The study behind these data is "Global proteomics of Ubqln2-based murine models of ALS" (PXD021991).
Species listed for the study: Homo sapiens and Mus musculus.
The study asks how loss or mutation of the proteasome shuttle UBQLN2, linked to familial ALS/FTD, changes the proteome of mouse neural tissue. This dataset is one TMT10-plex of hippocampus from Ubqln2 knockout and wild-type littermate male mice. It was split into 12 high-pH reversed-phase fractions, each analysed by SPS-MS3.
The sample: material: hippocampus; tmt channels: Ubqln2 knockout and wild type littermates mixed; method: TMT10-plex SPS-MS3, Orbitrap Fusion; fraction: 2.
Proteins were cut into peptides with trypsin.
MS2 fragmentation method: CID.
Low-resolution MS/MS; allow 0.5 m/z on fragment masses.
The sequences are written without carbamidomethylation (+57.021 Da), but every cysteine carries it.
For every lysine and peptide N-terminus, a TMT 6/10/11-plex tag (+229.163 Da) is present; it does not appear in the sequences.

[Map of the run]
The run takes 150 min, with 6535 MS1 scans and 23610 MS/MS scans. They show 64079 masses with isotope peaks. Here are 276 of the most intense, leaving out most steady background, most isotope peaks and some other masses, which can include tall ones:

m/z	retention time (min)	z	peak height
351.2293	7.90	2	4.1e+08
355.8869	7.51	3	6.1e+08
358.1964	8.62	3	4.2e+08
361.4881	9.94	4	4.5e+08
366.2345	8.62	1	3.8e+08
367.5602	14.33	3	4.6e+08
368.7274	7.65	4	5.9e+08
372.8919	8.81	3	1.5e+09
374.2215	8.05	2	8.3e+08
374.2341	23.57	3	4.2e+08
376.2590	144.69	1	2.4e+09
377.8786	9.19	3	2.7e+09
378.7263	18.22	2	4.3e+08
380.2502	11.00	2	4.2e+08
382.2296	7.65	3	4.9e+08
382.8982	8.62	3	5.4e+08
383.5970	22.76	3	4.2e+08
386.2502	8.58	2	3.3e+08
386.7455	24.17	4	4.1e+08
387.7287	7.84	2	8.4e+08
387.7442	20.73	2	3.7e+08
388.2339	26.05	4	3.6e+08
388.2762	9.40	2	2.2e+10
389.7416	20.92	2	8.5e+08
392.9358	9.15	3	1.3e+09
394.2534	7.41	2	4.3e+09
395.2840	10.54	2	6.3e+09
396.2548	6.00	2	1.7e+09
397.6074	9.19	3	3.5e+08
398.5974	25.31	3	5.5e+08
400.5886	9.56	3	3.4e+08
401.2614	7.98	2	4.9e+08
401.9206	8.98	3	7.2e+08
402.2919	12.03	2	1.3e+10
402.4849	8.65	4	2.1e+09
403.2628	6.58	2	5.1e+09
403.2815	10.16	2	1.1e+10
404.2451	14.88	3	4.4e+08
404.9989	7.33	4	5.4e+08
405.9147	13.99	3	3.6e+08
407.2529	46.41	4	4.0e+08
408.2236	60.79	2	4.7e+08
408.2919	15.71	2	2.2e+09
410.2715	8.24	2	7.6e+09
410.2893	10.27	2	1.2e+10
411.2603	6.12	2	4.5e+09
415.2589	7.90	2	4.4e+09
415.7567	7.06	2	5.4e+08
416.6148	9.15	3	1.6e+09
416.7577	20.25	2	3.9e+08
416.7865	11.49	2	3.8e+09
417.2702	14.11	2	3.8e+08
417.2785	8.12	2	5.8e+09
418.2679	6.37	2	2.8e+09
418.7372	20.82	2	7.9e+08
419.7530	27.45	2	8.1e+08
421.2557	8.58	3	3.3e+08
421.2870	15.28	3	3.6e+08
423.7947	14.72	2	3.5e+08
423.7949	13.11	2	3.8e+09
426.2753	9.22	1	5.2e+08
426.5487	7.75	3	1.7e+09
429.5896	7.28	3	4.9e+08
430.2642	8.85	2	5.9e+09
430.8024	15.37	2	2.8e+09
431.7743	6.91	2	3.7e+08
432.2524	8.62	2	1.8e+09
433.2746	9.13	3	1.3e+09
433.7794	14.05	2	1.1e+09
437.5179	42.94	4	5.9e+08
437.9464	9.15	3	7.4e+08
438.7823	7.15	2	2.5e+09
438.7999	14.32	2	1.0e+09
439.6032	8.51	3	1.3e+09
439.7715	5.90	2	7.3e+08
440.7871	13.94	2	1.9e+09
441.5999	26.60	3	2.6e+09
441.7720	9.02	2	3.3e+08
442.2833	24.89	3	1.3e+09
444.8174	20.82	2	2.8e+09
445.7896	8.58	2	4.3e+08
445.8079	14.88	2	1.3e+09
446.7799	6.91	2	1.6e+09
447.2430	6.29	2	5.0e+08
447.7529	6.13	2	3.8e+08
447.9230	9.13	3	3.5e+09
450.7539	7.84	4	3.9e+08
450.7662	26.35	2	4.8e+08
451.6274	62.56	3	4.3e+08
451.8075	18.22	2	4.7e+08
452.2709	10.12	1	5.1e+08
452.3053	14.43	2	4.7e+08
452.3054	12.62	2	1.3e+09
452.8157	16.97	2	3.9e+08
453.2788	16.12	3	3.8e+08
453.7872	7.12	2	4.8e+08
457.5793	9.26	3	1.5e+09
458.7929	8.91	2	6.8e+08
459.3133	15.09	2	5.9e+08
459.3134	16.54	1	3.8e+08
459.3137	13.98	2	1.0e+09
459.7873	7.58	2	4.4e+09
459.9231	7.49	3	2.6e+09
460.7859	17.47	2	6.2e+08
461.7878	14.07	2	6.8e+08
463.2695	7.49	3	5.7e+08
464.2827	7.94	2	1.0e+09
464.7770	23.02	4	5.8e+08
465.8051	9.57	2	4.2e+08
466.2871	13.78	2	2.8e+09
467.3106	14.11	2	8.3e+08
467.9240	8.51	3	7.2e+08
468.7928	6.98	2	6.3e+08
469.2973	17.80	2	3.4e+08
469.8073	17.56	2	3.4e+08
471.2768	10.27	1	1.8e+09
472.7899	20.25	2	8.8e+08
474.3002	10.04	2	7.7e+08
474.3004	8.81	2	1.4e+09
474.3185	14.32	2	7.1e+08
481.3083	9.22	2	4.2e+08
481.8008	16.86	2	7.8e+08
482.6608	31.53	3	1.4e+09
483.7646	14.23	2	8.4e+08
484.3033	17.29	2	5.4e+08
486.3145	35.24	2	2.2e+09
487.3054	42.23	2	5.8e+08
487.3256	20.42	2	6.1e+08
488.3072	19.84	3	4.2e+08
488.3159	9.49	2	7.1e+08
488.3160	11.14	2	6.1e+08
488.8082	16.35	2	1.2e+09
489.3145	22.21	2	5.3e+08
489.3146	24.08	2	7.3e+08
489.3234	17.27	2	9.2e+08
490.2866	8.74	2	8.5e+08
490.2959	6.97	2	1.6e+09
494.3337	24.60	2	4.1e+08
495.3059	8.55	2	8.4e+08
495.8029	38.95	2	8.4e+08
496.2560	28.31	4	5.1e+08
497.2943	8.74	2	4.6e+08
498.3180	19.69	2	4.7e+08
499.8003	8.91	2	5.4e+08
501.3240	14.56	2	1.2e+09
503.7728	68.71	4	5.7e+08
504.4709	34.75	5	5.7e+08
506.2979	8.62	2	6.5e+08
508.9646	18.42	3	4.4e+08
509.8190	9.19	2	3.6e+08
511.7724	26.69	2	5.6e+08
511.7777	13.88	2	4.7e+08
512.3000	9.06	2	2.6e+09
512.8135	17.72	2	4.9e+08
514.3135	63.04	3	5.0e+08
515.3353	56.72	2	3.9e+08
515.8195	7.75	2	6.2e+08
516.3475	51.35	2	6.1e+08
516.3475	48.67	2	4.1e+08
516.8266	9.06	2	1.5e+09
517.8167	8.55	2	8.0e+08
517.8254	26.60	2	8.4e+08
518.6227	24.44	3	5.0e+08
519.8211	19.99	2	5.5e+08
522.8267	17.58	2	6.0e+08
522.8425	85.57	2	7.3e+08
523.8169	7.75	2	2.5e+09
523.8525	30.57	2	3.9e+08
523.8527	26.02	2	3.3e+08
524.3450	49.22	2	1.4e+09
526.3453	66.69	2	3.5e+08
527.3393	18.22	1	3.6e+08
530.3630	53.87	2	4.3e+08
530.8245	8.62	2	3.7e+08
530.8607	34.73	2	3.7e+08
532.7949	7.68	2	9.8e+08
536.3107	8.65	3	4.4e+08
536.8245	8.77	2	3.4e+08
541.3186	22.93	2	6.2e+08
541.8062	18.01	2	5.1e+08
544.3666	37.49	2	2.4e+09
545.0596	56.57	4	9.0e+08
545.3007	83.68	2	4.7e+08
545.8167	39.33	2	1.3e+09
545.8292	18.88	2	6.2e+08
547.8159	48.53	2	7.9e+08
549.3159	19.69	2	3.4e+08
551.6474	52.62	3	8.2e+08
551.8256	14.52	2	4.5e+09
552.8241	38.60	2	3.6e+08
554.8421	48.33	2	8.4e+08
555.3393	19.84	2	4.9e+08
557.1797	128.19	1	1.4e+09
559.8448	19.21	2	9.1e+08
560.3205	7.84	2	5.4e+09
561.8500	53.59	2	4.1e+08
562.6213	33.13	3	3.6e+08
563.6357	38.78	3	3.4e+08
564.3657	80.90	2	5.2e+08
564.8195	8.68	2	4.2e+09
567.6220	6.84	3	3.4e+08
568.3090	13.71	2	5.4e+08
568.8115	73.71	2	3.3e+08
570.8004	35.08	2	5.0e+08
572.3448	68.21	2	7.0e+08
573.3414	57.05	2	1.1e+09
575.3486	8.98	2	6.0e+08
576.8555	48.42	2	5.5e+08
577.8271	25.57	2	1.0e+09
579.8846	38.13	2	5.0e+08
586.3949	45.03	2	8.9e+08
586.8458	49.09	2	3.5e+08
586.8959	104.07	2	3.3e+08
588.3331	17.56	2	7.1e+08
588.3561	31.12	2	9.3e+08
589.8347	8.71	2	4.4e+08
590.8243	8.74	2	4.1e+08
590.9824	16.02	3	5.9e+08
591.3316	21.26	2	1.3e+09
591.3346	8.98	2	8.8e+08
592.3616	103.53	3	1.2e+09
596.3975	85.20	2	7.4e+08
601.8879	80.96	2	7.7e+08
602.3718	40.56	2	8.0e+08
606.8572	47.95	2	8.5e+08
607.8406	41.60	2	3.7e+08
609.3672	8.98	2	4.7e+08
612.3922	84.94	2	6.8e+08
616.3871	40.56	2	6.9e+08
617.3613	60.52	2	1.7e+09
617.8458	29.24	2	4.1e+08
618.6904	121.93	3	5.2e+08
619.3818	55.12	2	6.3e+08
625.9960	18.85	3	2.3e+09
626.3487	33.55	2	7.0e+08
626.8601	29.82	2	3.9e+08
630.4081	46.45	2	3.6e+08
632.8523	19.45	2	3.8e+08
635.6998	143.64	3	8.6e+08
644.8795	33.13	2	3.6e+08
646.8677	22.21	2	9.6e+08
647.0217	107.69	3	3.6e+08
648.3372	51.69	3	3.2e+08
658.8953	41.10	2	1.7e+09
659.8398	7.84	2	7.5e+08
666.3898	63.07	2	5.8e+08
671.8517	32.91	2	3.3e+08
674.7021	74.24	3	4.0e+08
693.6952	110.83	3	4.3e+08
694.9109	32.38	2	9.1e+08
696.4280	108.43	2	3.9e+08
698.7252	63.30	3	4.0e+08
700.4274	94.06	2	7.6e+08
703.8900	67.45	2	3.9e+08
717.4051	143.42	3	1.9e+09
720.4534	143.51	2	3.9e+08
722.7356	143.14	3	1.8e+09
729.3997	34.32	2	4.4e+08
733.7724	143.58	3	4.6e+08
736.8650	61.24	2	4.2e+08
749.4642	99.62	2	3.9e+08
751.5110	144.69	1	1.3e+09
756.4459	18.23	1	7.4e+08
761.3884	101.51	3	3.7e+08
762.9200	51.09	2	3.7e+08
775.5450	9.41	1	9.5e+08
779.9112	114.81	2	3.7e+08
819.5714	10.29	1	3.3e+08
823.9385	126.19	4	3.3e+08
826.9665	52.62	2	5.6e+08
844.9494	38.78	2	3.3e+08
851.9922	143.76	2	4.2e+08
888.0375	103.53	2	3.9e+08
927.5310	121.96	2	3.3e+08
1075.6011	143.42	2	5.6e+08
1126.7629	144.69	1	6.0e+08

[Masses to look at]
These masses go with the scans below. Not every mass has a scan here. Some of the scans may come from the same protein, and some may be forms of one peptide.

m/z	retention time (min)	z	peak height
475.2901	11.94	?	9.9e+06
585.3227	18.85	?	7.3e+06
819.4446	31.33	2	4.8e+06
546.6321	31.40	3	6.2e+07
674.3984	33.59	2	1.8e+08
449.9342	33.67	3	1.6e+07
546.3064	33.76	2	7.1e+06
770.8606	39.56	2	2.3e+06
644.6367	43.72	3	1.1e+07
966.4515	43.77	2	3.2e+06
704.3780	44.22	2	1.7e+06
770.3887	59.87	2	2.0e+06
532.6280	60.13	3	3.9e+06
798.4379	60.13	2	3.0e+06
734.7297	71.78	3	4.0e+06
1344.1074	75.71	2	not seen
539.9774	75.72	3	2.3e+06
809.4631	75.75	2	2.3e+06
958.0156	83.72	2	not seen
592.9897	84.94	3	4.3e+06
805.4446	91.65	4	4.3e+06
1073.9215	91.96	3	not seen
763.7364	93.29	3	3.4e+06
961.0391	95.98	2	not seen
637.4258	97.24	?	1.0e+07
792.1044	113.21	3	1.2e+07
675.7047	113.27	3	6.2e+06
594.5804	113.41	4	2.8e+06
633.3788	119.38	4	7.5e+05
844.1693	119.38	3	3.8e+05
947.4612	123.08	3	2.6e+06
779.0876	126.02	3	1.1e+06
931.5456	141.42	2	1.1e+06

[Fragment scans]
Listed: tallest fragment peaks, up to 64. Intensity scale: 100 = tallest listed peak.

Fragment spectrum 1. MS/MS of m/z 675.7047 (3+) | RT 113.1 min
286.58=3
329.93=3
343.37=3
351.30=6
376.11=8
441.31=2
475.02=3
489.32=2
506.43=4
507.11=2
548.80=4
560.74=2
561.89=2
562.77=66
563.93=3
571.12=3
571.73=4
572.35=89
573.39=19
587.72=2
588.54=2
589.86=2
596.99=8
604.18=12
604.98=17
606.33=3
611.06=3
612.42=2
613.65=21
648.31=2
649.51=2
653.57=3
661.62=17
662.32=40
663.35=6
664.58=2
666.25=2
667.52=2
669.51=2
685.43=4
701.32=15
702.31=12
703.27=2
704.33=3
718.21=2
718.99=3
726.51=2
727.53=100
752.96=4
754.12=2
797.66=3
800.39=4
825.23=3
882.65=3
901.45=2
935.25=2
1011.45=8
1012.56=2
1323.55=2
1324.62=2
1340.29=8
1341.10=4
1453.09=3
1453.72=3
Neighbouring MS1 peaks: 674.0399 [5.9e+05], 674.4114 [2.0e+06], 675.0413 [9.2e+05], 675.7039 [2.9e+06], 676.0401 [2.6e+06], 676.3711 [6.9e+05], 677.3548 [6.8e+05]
Peak annotations:
ion	m/z
y1 +K	376.11
y3 +PV	572.35
y3(2+)	286.58
y4 +L	685.43
y4(2+)	343.37
y5 +D	800.39
y6 +T	901.45
b6	1011.45
b7(2+) +I	562.77
b8(2+) +T	613.65
b10 +DL	1453.72
b10(2+)	727.53
b8-H2O(2+)	604.18
b9-H2O(2+)	661.62
y3 isotope	573.39
b6 isotope	1012.56
Peptide matches: {"CTYVEEITDLPVK": "99%"}

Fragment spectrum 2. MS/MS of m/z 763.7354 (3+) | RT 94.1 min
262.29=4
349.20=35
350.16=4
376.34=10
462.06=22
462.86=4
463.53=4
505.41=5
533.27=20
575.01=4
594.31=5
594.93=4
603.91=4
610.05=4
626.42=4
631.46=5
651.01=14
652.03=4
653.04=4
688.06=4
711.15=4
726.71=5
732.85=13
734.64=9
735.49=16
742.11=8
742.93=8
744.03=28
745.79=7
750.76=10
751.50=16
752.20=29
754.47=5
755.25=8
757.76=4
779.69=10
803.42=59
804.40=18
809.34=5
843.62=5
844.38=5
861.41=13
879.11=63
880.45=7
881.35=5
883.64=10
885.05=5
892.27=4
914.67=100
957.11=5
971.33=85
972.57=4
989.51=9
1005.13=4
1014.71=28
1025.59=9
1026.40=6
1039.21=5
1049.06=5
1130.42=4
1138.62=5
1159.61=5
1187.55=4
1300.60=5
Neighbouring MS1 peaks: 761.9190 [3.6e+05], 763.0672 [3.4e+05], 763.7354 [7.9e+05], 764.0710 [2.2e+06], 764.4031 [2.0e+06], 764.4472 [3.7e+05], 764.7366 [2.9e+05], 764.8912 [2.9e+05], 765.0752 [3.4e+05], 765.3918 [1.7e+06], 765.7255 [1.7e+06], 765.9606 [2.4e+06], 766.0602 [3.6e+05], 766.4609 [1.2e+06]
Peak annotations:
ion	m/z
y3 +SSR	349.20
y5 +AL	533.27
y8 +EQA	861.41
y9 +Q	989.51
y11 +GI	1159.61
y14(2+) +PTE	744.03
b5	803.42
b9	1187.55
b9(2+)	594.31
b10 +I	1300.60
b10(2+)	651.01
b12(2+) +QE	779.69
b14(2+) +QA	879.11
b15(2+) +A	914.67
b16(2+) +L	971.33
b17(2+) +S	1014.71
b18-H2O(2+)	1049.06
y3 isotope	350.16
b5 isotope	804.40
Peptide matches: {"LMETVPTEGIQEQAALSSR": "99%"}

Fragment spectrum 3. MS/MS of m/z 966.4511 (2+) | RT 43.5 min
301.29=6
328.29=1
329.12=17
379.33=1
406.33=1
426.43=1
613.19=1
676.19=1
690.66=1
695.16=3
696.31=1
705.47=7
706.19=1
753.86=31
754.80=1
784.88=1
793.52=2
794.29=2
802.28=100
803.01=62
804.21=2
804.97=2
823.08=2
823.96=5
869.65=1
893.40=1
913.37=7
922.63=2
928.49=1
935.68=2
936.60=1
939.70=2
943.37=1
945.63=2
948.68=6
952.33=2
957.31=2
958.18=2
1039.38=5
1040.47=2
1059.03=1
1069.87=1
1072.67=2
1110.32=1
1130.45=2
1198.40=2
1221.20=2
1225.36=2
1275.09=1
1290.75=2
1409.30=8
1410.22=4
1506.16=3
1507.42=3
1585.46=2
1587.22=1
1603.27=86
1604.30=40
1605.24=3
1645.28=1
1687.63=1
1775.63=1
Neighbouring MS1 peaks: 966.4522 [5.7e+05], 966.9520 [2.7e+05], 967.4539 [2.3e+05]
Peak annotations:
ion	m/z
y5	695.16
y8 +SEQ	1039.38
y9 +W	1225.36
y11 +PS	1409.30
y11(2+)	705.47
y12(2+) +P	753.86
y13 +P	1603.27
y13(2+)	802.28
b1 +V	329.12
a1	301.29
precursor-NH3(2+)	958.18
y5 isotope	696.31
y8 isotope	1040.47
y11 isotope	1410.22
y13 isotope	1604.30
Peptide matches: {"VPPPSWSEQCECAR": "99%"}

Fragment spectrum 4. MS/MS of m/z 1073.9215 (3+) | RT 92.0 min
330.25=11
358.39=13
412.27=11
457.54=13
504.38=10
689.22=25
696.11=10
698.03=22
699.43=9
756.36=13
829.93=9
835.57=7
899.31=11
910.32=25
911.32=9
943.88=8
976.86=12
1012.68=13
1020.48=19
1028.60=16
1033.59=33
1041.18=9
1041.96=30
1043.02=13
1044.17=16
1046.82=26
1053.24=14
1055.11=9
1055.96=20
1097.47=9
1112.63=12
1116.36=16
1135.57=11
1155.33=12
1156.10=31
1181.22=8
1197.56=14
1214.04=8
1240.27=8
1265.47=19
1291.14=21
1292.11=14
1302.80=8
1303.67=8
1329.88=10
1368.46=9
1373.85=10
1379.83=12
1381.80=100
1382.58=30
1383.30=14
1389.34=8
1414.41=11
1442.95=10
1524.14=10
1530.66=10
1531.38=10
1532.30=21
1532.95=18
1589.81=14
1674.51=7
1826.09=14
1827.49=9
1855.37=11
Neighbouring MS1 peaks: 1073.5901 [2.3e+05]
Peak annotations:
ion	m/z
y18(2+)	1240.27
y21(2+) +PEG	1381.80
b8	1012.68
b16(2+)	976.86
b17(2+) +K	1156.10
a1	330.25
b1 or y1-H2O	358.39
Peptide matches: {"QVPEGGSQVQEVLEDQKPVSYSK selected as M+1": "40%"}

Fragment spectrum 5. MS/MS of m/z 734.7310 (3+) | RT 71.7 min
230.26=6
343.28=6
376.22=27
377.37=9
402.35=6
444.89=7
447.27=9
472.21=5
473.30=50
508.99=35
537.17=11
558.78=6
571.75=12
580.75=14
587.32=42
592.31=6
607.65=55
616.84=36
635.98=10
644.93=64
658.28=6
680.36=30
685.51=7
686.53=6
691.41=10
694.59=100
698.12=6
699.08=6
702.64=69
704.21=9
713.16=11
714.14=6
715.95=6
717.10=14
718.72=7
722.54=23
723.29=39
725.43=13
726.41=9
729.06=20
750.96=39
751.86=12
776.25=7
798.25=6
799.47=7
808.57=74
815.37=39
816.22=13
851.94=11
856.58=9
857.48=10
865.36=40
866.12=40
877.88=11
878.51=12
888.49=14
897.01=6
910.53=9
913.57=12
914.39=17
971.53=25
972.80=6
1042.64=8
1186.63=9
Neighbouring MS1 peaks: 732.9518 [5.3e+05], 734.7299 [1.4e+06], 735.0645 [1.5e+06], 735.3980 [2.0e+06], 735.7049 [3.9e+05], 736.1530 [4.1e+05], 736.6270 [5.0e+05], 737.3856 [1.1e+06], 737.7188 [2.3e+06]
Peak annotations:
ion	m/z
y1 +K	376.22
y2 +P	473.30
y3 +N	587.32
y4 +D	702.64
y5 +L	815.37
y7 +GV	971.53
y8 +A	1042.64
y10 +GS	1186.63
y11(2+) +Q	658.28
b1 +L	343.28
b5	888.49
b5(2+)	444.89
b6(2+) +Q	508.99
b7(2+) +G	537.17
b8(2+) +S	580.75
b10(2+) +AG	644.93
b11(2+) +V	694.59
b12(2+) +L	750.96
b13(2+) +D	808.57
b14(2+) +N	865.36
b8-H2O(2+)	571.75
b10-H2O(2+)	635.98
b13-H2O(2+)	799.47
b14-H2O(2+)	856.58
y6 or b15(2+)	914.39
precursor-H2O(3+)	729.06
y1 isotope	377.37
y5 isotope	816.22
Peptide matches: {"LTFCHQGSAGVLDNPK": "99%"}

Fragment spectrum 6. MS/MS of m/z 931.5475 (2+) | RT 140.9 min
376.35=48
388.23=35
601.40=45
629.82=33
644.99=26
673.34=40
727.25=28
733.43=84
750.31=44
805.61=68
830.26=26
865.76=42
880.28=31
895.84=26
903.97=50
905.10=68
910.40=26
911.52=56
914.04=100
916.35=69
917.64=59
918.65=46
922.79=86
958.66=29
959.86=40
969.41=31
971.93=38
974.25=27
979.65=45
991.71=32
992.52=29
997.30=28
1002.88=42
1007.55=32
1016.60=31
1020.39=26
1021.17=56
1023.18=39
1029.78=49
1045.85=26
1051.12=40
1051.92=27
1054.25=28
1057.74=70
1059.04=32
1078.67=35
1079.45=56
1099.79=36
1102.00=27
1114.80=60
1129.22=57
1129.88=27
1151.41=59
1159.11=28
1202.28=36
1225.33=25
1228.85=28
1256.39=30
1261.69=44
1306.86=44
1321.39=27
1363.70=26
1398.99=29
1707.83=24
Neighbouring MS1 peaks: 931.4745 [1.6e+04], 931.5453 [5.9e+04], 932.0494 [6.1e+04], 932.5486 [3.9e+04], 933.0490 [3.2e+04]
Peak annotations:
ion	m/z
y1 +K	376.35
y4 +PLF	733.43
y7 +PVQ	1057.74
y8 +G	1114.80
y9 +F	1261.69
b3 +EEI	601.40
b5 +FG	805.61
b8 +PVQ	1129.88
precursor-H2O(2+)	922.79
Peptide matches: {"EEIFGPVQPLFK": "40%"}

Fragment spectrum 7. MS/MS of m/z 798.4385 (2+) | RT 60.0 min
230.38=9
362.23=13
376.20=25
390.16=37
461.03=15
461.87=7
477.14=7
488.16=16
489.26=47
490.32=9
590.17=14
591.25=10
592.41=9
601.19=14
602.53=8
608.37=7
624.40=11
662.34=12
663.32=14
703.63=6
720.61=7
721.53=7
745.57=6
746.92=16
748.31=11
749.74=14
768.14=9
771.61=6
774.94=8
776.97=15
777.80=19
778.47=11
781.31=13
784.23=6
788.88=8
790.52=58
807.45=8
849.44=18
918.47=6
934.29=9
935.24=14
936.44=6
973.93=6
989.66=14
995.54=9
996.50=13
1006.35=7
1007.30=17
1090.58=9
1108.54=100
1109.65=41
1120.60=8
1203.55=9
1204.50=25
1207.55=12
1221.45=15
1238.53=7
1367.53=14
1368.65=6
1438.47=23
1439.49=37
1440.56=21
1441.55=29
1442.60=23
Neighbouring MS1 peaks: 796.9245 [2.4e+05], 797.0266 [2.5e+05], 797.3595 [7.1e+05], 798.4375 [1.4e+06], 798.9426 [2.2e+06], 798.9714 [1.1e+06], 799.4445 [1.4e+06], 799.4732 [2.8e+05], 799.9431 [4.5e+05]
Peak annotations:
ion	m/z
y1 +K	376.20
y5	662.34
y8 +FGE	995.54
y9 +L	1108.54
b2 +EE	488.16
b3 +L	601.19
b4 +F	748.31
b6 +GE	934.29
y8-H2O(2+)	489.26
y9-H2O	1090.58
y9 isotope	1109.65
Peptide matches: {"EELFGEASAGK": "98%"}

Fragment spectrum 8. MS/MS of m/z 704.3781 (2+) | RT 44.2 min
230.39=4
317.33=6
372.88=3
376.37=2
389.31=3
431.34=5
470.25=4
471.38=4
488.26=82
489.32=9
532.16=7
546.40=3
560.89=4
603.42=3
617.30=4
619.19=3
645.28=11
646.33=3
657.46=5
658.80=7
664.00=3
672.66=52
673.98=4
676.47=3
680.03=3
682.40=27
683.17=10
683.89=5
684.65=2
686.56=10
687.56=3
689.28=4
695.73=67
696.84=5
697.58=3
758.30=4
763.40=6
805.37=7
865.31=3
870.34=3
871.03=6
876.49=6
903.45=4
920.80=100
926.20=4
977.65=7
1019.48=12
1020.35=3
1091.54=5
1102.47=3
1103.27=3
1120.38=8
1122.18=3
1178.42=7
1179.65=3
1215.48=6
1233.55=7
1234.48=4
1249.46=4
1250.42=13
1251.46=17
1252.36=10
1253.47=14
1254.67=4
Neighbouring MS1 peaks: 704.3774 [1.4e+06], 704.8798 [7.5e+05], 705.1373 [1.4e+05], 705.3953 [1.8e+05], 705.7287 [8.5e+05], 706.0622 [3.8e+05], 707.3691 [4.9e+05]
Peak annotations:
ion	m/z
y3 +TLR	389.31
y4 +V	488.26
y5 +D	603.42
y6 +C	763.40
y7 +L	876.49
y9 +NT	1091.54
y9(2+)	546.40
b1 +S	317.33
b2 +N	431.34
b3 +T	532.16
b4 +L	645.28
b5 +C	805.37
b7 +DV	1019.48
b8 +T	1120.38
b9 +L	1233.55
y4-H2O	470.25
b6-NH3	903.45
b8-H2O	1102.47
b9-H2O	1215.48
a4	617.30
precursor-H2O(2+)	695.73
y4 isotope	489.32
b4 isotope	646.33
b7 isotope	1020.35
b9 isotope	1234.48
Peptide matches: {"SNTLCDVTLR": "99%"}

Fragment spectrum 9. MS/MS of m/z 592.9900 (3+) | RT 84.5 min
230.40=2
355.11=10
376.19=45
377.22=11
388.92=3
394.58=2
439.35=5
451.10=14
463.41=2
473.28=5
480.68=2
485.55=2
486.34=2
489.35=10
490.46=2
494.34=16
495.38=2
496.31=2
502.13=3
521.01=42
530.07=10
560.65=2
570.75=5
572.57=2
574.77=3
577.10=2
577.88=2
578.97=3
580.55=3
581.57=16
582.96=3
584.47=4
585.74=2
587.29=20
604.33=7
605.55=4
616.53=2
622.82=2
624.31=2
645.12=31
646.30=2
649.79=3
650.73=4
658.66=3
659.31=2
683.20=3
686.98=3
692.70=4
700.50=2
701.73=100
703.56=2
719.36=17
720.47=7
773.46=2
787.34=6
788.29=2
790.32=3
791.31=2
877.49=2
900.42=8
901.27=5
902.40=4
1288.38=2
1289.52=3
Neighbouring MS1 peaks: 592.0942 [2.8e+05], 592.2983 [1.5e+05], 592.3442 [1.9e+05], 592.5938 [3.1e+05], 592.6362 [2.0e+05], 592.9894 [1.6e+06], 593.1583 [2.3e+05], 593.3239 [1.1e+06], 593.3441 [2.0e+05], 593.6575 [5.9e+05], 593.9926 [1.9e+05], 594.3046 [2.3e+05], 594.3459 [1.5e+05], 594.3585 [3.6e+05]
Peak annotations:
ion	m/z
y1 +K	376.19
y2 +L	489.35
y3 +D	604.33
y4 +D	719.36
y5 +A	790.32
y6 +S	877.49
y6(2+)	439.35
b2 +N[+0.9840]Q	473.28
b3 +W	659.31
b4 +Q	787.34
b5 +L	900.42
b5(2+)	451.10
b6(2+) +S	494.34
b7(2+) +A	530.07
b9(2+) +DD	645.12
b10(2+) +L	701.73
b7-H2O(2+)	521.01
y1 isotope	377.22
y2 isotope	490.46
y4 isotope	720.47
b4 isotope	788.29
b5 isotope	901.27
Peptide matches: {"N[+0.9840]QWQLSADDLK": "65%", "NQ[+0.9840]WQLSADDLK": "30%"}

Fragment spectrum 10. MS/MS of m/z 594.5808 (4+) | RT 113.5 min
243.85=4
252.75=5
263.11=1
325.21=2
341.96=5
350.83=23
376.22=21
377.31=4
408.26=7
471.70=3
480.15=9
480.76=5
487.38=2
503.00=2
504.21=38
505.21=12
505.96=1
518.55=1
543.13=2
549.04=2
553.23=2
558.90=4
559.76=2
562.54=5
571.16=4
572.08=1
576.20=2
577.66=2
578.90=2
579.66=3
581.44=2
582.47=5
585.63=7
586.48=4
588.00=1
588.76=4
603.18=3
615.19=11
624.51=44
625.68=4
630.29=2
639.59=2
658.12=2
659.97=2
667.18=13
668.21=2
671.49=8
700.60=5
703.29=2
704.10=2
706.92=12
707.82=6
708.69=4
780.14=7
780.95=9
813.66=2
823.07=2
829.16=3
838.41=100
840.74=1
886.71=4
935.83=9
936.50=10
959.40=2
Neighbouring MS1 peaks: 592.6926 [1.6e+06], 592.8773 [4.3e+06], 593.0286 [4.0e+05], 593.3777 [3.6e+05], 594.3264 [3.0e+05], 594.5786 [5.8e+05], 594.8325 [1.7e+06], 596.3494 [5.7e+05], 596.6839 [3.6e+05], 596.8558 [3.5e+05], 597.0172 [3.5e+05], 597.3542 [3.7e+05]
Peak annotations:
ion	m/z
y1 +K	376.22
y2 +Q	504.21
y4(2+) +PV	350.83
b3 +HGF	571.16
b6(2+) +PYQ	480.15
b9(2+) +PTA	615.19
b10(2+) +L	671.49
b11(2+) +A	706.92
b13(2+) +FD	838.41
b15(2+) +PV	935.83
y1 isotope	377.31
y2 isotope	505.21
b3 isotope	572.08
Peptide matches: {"HGFPYQPTALAFDPVQK selected as M+1": "99%"}

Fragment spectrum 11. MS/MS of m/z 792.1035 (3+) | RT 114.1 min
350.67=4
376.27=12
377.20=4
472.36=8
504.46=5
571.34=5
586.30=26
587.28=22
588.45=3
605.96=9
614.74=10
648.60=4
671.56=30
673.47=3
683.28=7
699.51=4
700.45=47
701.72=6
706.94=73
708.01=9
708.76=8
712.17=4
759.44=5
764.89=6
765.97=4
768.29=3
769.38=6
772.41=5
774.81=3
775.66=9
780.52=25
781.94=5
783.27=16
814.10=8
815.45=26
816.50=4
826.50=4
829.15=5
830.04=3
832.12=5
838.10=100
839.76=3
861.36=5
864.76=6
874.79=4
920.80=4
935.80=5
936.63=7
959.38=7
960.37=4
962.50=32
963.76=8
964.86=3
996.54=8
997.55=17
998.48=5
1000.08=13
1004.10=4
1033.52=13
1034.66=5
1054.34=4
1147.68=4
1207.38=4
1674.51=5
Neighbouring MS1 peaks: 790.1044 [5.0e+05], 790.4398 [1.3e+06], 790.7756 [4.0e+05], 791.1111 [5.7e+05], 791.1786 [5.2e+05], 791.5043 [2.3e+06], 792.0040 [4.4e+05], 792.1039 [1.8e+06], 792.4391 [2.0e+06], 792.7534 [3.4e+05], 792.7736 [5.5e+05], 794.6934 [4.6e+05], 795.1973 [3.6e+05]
Peak annotations:
ion	m/z
y1 +K	376.27
y4 +PVQ	700.45
y4(2+)	350.67
y5 +D	815.45
y6 +F	962.50
y7 +A	1033.52
y12(2+)	772.41
b3 +HGF	571.34
b6 +PYQ	959.38
b9(2+) +PTA	614.74
b10(2+) +L	671.56
b11(2+) +A	706.94
b12(2+) +F	780.52
b13(2+) +D	838.10
b16(2+) +PVQ	1000.08
y3-NH3	586.30
y11-H2O(2+)	699.51
b9-H2O(2+)	605.96
y1 isotope	377.20
y5 isotope	816.50
b6 isotope	960.37
y7 isotope	1034.66
Peptide matches: {"HGFPYQPTALAFDPVQK": "99%"}

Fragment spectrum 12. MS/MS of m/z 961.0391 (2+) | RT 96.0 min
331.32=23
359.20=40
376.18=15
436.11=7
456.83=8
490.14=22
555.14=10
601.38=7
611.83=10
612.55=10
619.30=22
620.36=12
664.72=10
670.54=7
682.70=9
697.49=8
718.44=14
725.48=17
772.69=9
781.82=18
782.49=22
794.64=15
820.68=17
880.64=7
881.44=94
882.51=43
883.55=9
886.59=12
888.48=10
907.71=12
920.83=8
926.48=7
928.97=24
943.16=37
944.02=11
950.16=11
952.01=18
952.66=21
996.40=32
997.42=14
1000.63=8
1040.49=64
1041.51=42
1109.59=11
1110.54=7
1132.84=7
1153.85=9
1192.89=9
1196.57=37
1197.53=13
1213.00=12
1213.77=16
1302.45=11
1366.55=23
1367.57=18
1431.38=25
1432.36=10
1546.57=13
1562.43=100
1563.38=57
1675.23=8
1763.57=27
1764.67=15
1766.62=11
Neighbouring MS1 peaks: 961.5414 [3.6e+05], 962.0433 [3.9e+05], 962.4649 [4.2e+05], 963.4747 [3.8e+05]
Peak annotations:
ion	m/z
y1 +K	376.18
y2 +N	490.14
y3 +E	619.30
y4 +V	718.44
y5 +Y	881.44
y6 +D	996.40
y7 +I	1109.59
y8 +S	1196.57
y10 +GL	1366.55
y12 +PV	1562.43
y12(2+)	781.82
b1 +E	359.20
b3 +PV	555.14
b5 +GL	725.48
b8 +SID	1040.49
b10 +YV	1302.45
y3-H2O	601.38
a1	331.32
a5	697.49
precursor-H2O(2+)	952.01
y5 isotope	882.51
y6 isotope	997.42
b8 isotope	1041.51
y7 isotope	1110.54
y8 isotope	1197.53
y10 isotope	1367.57
y12 isotope	1563.38
Peptide matches: {"EPVGLSIDYVENK": "99%"}

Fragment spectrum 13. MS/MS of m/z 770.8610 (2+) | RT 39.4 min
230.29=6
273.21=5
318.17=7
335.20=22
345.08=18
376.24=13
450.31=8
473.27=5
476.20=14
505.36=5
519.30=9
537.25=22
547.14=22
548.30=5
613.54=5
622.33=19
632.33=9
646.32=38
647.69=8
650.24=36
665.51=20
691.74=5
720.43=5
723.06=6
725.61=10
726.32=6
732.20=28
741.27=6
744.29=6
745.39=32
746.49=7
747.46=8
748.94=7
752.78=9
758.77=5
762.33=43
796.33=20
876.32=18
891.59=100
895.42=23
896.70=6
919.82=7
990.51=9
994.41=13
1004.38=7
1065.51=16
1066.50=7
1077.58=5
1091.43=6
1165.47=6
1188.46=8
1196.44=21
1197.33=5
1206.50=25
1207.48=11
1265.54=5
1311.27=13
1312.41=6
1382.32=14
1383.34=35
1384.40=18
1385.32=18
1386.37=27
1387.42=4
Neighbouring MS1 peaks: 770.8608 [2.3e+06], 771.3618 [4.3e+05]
Peak annotations:
ion	m/z
y2 +CR	335.20
y6	796.33
y7 +V	895.42
y8 +V	994.41
y9 +A	1065.51
y10 +M	1196.44
b1 +D	345.08
b2 +M	476.20
b3 +A	547.14
b4 +V	646.32
b5 +V	745.39
b6 +M	876.32
b7 +N	990.51
b8 +S	1077.58
b9 +E	1206.50
y2-NH3	318.17
b9-H2O	1188.46
a3	519.30
b3 isotope	548.30
b5 isotope	746.49
y9 isotope	1066.50
y10 isotope	1197.33
b9 isotope	1207.48
Peptide matches: {"DMAVVMNSECR": "99%"}

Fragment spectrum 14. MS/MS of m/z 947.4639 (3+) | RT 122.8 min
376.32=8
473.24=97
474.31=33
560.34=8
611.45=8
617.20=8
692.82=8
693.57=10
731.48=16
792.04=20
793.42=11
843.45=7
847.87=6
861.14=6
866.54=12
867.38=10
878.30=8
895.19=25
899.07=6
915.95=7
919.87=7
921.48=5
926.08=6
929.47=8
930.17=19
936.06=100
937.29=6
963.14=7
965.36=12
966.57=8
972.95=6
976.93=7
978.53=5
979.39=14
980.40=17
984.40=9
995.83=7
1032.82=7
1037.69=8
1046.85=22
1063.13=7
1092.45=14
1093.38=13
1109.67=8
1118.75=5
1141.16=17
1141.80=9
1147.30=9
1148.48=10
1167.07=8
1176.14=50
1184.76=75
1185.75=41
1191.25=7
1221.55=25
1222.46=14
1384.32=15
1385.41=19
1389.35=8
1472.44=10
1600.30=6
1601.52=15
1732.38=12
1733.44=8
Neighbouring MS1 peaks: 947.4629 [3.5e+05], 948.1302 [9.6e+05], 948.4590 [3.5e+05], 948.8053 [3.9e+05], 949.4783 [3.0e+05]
Peak annotations:
ion	m/z
y1 +K	376.32
y2 +P	473.24
y3 +S	560.34
y4 +G	617.20
y5 +N	731.48
y6 +F	878.30
y7 +S	965.36
y9 +GS	1109.67
b5	793.42
b7 +SV	979.39
b8 +L	1092.45
b9 +E	1221.55
b13(2+)	866.54
b14(2+) +G	895.19
b19(2+)	1141.16
b20(2+) +S	1184.76
b12-H2O(2+)	792.04
b15-H2O(2+)	929.47
y2 isotope	474.31
b9 isotope	1222.46
Peptide matches: {"ESAEFSVLEYSEMGSSFNGSPK": "99%"}

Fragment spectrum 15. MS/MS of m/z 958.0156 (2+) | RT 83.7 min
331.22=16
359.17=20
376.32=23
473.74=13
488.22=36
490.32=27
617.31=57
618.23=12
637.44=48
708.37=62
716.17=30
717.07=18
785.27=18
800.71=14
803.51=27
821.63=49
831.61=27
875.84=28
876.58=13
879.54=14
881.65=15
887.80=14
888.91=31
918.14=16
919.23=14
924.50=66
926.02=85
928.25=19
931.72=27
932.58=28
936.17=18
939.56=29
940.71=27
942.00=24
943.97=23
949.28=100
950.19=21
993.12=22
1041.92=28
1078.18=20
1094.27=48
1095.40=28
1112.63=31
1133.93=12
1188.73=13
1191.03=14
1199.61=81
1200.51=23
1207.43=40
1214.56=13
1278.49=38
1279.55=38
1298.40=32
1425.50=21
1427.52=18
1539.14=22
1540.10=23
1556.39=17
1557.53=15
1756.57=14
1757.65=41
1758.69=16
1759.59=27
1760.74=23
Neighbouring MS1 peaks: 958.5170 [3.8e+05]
Peak annotations:
ion	m/z
y1 +K	376.32
y2 +N	490.32
y3 +F	637.44
y4 +A	708.37
y5 +L	821.63
y7 +YQ	1112.63
y8 +S	1199.61
y9 +V	1298.40
y10 +E	1427.52
b1 +E	359.17
b2 +E	488.22
b3 +E	617.31
b4 +V	716.17
b7 +SYQ	1094.27
b8 +L	1207.43
b9 +A	1278.49
b10 +F	1425.50
y6-NH3	932.58
b5-H2O	785.27
a1	331.22
b5 or y5-H2O	803.51
b3 isotope	618.23
b4 isotope	717.07
b7 isotope	1095.40
y8 isotope	1200.51
b9 isotope	1279.55
Peptide matches: {"EEEVSYQLAFNK": "99%"}

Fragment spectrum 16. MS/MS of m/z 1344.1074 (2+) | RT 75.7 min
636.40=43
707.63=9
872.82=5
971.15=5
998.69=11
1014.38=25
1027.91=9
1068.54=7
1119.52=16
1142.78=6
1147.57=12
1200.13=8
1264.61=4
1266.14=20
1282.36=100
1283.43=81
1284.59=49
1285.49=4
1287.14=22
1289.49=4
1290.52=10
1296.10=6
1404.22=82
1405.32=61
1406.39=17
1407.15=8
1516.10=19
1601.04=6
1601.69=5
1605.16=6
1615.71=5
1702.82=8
Peak annotations:
ion	m/z
y12	1282.36
y15 +GFD	1601.69
b3 +QYD	636.40
b4 +A	707.63
b7 +YGS	1014.38
b9 +AG	1142.78
b10 +F	1289.49
y12-H2O	1264.61
b8-NH3	1068.54
y12 isotope	1283.43
Peptide matches: {"QYDAYGSAGFDPGTSSSGQGYWR selected as M+1": "90%"}

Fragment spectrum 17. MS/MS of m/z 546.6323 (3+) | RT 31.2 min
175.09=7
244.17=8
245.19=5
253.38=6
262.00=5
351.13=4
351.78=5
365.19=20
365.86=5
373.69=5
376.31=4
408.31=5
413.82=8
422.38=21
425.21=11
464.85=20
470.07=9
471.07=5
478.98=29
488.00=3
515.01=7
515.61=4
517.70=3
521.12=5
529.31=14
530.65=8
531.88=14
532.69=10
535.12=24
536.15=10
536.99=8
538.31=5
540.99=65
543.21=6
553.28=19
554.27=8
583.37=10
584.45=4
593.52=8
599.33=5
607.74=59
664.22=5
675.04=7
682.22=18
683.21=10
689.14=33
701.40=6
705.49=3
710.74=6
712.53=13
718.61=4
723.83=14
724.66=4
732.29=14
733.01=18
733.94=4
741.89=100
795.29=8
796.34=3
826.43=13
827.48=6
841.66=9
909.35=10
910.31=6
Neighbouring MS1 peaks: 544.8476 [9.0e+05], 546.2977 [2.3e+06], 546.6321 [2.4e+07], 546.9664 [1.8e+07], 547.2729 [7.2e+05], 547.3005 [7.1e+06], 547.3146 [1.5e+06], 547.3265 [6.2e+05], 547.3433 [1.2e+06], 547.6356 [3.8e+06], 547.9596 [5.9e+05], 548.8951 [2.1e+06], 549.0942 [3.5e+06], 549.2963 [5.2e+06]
Peak annotations:
ion	m/z
y1 +R	175.09
y2 +S	262.00
y3 +Y	425.21
y4 +Q	553.28
y5 +E	682.22
y6 +L	795.29
y7 +N	909.35
b4(2+)	365.19
b5(2+) +N	422.38
b6(2+) +L	478.98
b8(2+) +EQ	607.74
b9(2+) +Y	689.14
b10(2+) +S	732.29
b3-NH3	583.37
b2(2+) or y2-H2O	244.17
precursor-H2O(3+)	540.99
y4 isotope	554.27
b3-NH3 isotope	584.45
y5 isotope	683.21
y6 isotope	796.34
y7 isotope	910.31
Peptide matches: {"TRLENLEQYSR": "99%"}

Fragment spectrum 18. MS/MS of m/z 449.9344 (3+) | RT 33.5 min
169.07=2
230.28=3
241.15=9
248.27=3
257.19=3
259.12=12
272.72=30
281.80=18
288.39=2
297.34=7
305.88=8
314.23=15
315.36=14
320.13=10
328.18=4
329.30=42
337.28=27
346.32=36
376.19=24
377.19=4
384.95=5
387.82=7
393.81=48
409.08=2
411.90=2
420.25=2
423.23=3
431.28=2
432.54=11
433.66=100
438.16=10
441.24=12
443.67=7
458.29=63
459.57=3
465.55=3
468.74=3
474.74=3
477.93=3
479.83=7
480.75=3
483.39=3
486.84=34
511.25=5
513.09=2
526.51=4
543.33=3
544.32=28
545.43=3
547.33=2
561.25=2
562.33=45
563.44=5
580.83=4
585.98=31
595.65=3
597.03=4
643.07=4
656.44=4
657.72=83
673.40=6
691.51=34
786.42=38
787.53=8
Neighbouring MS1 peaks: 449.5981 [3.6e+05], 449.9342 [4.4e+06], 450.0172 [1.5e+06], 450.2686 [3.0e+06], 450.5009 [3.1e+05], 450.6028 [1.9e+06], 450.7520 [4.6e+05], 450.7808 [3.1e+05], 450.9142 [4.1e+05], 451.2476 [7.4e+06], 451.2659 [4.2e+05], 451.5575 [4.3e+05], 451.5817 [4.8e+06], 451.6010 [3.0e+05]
Peak annotations:
ion	m/z
y1 +K	376.19
y3 +EG	562.33
y3(2+)	281.80
y4 +E	691.51
y4(2+)	346.32
b3 +VNT	544.32
b5 +LE	786.42
b5(2+)	393.81
b6(2+) +E	458.29
b7(2+) +G	486.84
y4-H2O(2+)	337.28
b4-H2O(2+)	320.13
b1 or b4(2+)	329.30
y1 isotope	377.19
y3 isotope	563.44
b5 isotope	787.53
Peptide matches: {"VNTLEEGK": "98%"}

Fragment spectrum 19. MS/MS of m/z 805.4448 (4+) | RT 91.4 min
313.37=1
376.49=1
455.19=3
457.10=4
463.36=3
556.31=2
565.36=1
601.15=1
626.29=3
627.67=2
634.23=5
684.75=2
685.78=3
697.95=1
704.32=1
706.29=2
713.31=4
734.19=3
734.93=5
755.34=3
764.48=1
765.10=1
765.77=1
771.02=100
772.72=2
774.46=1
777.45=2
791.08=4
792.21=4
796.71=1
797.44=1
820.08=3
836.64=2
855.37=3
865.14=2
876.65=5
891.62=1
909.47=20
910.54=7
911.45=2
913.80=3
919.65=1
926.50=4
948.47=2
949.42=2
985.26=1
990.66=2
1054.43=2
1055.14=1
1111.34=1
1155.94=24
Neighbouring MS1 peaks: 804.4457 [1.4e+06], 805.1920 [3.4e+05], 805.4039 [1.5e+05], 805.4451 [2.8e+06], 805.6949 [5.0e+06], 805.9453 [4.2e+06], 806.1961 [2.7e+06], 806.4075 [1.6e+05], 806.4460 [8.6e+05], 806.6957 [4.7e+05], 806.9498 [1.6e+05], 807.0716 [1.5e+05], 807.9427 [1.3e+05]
Peak annotations:
ion	m/z
y2 +SK	463.36
y3 +Y	626.29
y4 +S	713.31
y6 +PV	909.47
y6(2+)	455.19
y9(2+) +DQK	755.34
y10(2+) +E	820.08
y11(2+) +L	876.65
y12(2+) +V	926.50
b2 +QV	457.10
b11(2+)	684.75
b13(2+) +VL	791.08
b14(2+) +E	855.37
b17(2+) +DQK	1155.94
b17(3+)	771.02
y6 isotope	910.54
Peptide matches: {"QVPEGGSQVQEVLEDQKPVSYSK": "99%"}

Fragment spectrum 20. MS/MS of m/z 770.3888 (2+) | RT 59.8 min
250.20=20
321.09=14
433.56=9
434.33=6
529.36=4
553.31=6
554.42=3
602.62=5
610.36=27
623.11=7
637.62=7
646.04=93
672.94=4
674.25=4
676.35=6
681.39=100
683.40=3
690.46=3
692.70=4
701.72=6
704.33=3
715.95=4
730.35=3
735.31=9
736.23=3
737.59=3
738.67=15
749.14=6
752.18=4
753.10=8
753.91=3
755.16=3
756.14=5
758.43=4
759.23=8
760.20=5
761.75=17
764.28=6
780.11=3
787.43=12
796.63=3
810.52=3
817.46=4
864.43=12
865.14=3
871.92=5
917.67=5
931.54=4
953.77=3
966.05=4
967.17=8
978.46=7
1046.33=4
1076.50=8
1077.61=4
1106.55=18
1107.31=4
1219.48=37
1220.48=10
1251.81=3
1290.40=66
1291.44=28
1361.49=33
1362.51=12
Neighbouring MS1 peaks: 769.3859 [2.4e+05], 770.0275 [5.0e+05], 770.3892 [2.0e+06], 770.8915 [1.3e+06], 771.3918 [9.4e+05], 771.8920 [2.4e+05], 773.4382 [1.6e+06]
Peak annotations:
ion	m/z
y2 +AC	250.20
y3 +A	321.09
y6 +NQL	676.35
y9 +ELQ	1046.33
b3 +TYE	623.11
b5 +LQ	864.43
b6 +N	978.46
b7 +Q	1106.55
b8 +L	1219.48
b9 +A	1290.40
b10 +A	1361.49
y7-NH3	787.43
b8 isotope	1220.48
b9 isotope	1291.44
b10 isotope	1362.51
Peptide matches: {"TYELQNQLAAC": "99%"}

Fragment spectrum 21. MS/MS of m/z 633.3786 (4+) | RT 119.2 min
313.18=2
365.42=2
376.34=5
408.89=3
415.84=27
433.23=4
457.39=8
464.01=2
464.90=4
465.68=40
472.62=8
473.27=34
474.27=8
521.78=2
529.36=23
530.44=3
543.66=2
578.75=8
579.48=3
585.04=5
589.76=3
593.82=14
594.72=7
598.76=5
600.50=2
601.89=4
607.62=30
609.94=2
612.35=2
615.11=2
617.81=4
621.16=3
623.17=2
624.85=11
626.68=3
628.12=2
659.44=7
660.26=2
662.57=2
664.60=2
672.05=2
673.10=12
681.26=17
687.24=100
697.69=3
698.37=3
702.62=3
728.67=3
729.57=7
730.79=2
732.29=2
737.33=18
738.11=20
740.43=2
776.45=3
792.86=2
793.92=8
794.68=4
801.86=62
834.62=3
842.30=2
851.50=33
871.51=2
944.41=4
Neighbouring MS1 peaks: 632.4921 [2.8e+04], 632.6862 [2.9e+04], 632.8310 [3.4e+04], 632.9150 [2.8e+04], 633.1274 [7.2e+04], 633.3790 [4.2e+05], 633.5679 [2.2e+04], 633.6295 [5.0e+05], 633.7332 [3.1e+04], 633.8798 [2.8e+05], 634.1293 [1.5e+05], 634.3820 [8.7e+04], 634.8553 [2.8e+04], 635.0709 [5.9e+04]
Peak annotations:
ion	m/z
y1 +K	376.34
y2 +P	473.27
y3(2+) +K	415.84
y4(2+) +V	465.68
y7(2+) +GNI	607.62
y8(2+) +M	673.10
y9(2+) +E	737.33
y10(2+) +I	793.92
b4	600.50
b5 +E	729.57
b7 +SQ	944.41
b8(2+) +I	529.36
b9(2+) +E	593.82
b13(2+)	801.86
y2 isotope	474.27
Peptide matches: {"VSALESQIEMGNIVKPK": "99%"}

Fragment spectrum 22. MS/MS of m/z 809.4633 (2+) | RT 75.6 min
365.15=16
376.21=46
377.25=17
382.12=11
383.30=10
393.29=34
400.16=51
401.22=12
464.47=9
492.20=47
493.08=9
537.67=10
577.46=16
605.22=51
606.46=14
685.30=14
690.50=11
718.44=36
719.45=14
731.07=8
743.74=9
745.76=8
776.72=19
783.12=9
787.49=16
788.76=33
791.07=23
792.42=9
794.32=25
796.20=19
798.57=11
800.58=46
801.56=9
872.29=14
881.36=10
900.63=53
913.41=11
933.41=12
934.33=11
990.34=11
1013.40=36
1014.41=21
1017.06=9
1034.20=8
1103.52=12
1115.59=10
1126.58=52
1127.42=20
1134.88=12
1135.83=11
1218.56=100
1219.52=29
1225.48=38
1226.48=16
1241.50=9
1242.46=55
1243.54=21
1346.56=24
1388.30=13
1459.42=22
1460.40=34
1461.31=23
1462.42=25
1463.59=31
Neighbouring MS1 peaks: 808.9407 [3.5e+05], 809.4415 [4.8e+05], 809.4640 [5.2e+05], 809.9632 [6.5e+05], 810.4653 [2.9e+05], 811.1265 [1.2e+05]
Peak annotations:
ion	m/z
y3 +QPR	400.16
y6 +GLD	685.30
y8 +SQ	900.63
y9 +I	1013.40
y10 +I	1126.58
y11 +V	1225.48
b1 +Y	393.29
b2 +V	492.20
b3 +I	605.22
b4 +I	718.44
b6 +SQ	933.41
b7 +G	990.34
b8 +L	1103.52
b9 +D	1218.56
b10 +Q	1346.56
y3-H2O	382.12
y7-NH3	796.20
b5-H2O	787.49
a1	365.15
a3	577.46
a4	690.50
precursor-H2O(2+)	800.58
y3 isotope	401.22
b2 isotope	493.08
b4 isotope	719.45
y9 isotope	1014.41
y10 isotope	1127.42
b9 isotope	1219.52
y11 isotope	1226.48
Peptide matches: {"YVIISQGLDQPR": "99%"}

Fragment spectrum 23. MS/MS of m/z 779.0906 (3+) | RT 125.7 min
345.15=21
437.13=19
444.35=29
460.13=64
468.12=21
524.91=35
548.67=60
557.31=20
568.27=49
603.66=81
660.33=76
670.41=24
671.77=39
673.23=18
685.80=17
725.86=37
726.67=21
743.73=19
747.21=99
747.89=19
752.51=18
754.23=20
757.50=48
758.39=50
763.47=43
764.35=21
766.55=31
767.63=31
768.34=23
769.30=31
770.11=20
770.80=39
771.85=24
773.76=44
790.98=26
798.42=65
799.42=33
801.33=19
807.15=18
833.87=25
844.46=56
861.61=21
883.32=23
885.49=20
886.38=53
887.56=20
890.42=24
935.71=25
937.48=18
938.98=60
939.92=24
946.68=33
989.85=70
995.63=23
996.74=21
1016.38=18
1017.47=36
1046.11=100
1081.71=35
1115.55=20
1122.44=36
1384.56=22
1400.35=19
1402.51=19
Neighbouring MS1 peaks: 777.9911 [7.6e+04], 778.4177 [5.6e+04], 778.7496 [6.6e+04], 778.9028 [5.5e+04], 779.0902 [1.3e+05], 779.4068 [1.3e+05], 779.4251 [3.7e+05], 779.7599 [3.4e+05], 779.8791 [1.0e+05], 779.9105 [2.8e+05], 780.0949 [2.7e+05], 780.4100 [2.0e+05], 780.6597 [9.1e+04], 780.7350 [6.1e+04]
Peak annotations:
ion	m/z
y4	444.35
y6 +LL	670.41
y7 +Q	798.42
y8 +H	935.71
y9(2+) +L	524.91
y13(2+)	725.86
y17(2+)	938.98
b2 +DD	460.13
b6	885.49
b12(2+)	769.30
b13(2+) +Q	833.87
b15(2+) +LL	946.68
b5-H2O	754.23
b15-H2O(2+)	937.48
y3 or b1	345.15
y5 or b3	557.31
b14(2+) or y16(2+)	890.42
y7 isotope	799.42
Peptide matches: {"DDPQSITADDLHQLLVVAR": "99%"}

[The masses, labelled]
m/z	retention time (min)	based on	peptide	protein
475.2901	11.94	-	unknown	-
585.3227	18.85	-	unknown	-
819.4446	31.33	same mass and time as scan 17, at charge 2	TRLENLEQYSR	Nptx1
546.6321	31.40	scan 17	TRLENLEQYSR	Nptx1
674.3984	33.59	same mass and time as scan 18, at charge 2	VNTLEEGK	Nptx1
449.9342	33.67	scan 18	VNTLEEGK	Nptx1
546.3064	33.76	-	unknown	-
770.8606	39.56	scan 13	DMAVVMNSECR	Fam217b
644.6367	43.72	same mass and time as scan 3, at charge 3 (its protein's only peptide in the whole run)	VPPPSWSEQCECAR	Dlg3 (rests on one peptide)
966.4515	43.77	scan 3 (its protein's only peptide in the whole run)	VPPPSWSEQCECAR	Dlg3 (rests on one peptide)
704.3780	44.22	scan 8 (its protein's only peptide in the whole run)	SNTLCDVTLR	Klhl12 (rests on one peptide)
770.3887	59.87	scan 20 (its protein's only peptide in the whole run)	TYELQNQLAAC	Fsd1 (rests on one peptide)
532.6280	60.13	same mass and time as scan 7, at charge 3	EELFGEASAGK	Stxbp5l
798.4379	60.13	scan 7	EELFGEASAGK	Stxbp5l
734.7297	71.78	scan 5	LTFCHQGSAGVLDNPK	Dpp9
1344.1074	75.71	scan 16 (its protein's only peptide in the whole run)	QYDAYGSAGFDPGTSSSGQGYWR selected as M+1	Dnaja3 (rests on one peptide)
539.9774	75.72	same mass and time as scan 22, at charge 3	YVIISQGLDQPR	Lrp1b
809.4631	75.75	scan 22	YVIISQGLDQPR	Lrp1b
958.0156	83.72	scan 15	EEEVSYQLAFNK	Exoc1
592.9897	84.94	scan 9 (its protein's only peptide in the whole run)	N[+0.9840]QWQLSADDLK (site uncertain)	Cnp (rests on one peptide)
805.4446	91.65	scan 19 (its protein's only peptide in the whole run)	QVPEGGSQVQEVLEDQKPVSYSK	Ndufv3 (rests on one peptide)
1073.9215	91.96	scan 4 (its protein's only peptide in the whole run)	QVPEGGSQVQEVLEDQKPVSYSK selected as M+1 (only a guess)	Ndufv3, if the peptide is right (rests on one peptide)
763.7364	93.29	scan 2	LMETVPTEGIQEQAALSSR	Fam217b
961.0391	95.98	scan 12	EPVGLSIDYVENK	Lrp1b
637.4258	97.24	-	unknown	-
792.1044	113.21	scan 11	HGFPYQPTALAFDPVQK	Stxbp5l
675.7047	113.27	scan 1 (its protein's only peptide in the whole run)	CTYVEEITDLPVK	Psmd12 (rests on one peptide)
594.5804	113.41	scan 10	HGFPYQPTALAFDPVQK selected as M+1	Stxbp5l
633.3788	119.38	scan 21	VSALESQIEMGNIVKPK	Rtn4
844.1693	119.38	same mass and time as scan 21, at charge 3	VSALESQIEMGNIVKPK	Rtn4
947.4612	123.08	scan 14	ESAEFSVLEYSEMGSSFNGSPK	Rtn4
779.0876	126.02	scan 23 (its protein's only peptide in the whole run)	DDPQSITADDLHQLLVVAR	Mcmbp (rests on one peptide)
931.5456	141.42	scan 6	EEIFGPVQPLFK (only a guess)	Aldh1b1, if the peptide is right

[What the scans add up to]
- Scans 2 and 13: 2 peptides of Family with sequence similarity 217, member B (Fam217b, A2AJW5). These scans cover residues 57-75 and 165-175 of its 387 residues.
- Scans 7, 10 and 11: 2 peptides of Syntaxin-binding protein 5-like (Stxbp5l, Q5DQR4). These scans cover residues 66-82 and 1096-1106 of its 1185 residues.
- Scans 12 and 22: 2 peptides of Low-density lipoprotein receptor-related protein 1B (Lrp1b, Q9JI18). These scans cover residues 1734-1746 and 1988-1999 of its 4599 residues.
- Scans 14 and 21: 2 peptides of Reticulon-4 (Rtn4, Q99P72). These scans cover residues 272-293 and 925-941 of its 1162 residues.
- Scans 17 and 18: 2 peptides of Neuronal pentraxin-1 (Nptx1, Q62443). These scans cover residues 142-152 and 181-188 of its 432 residues.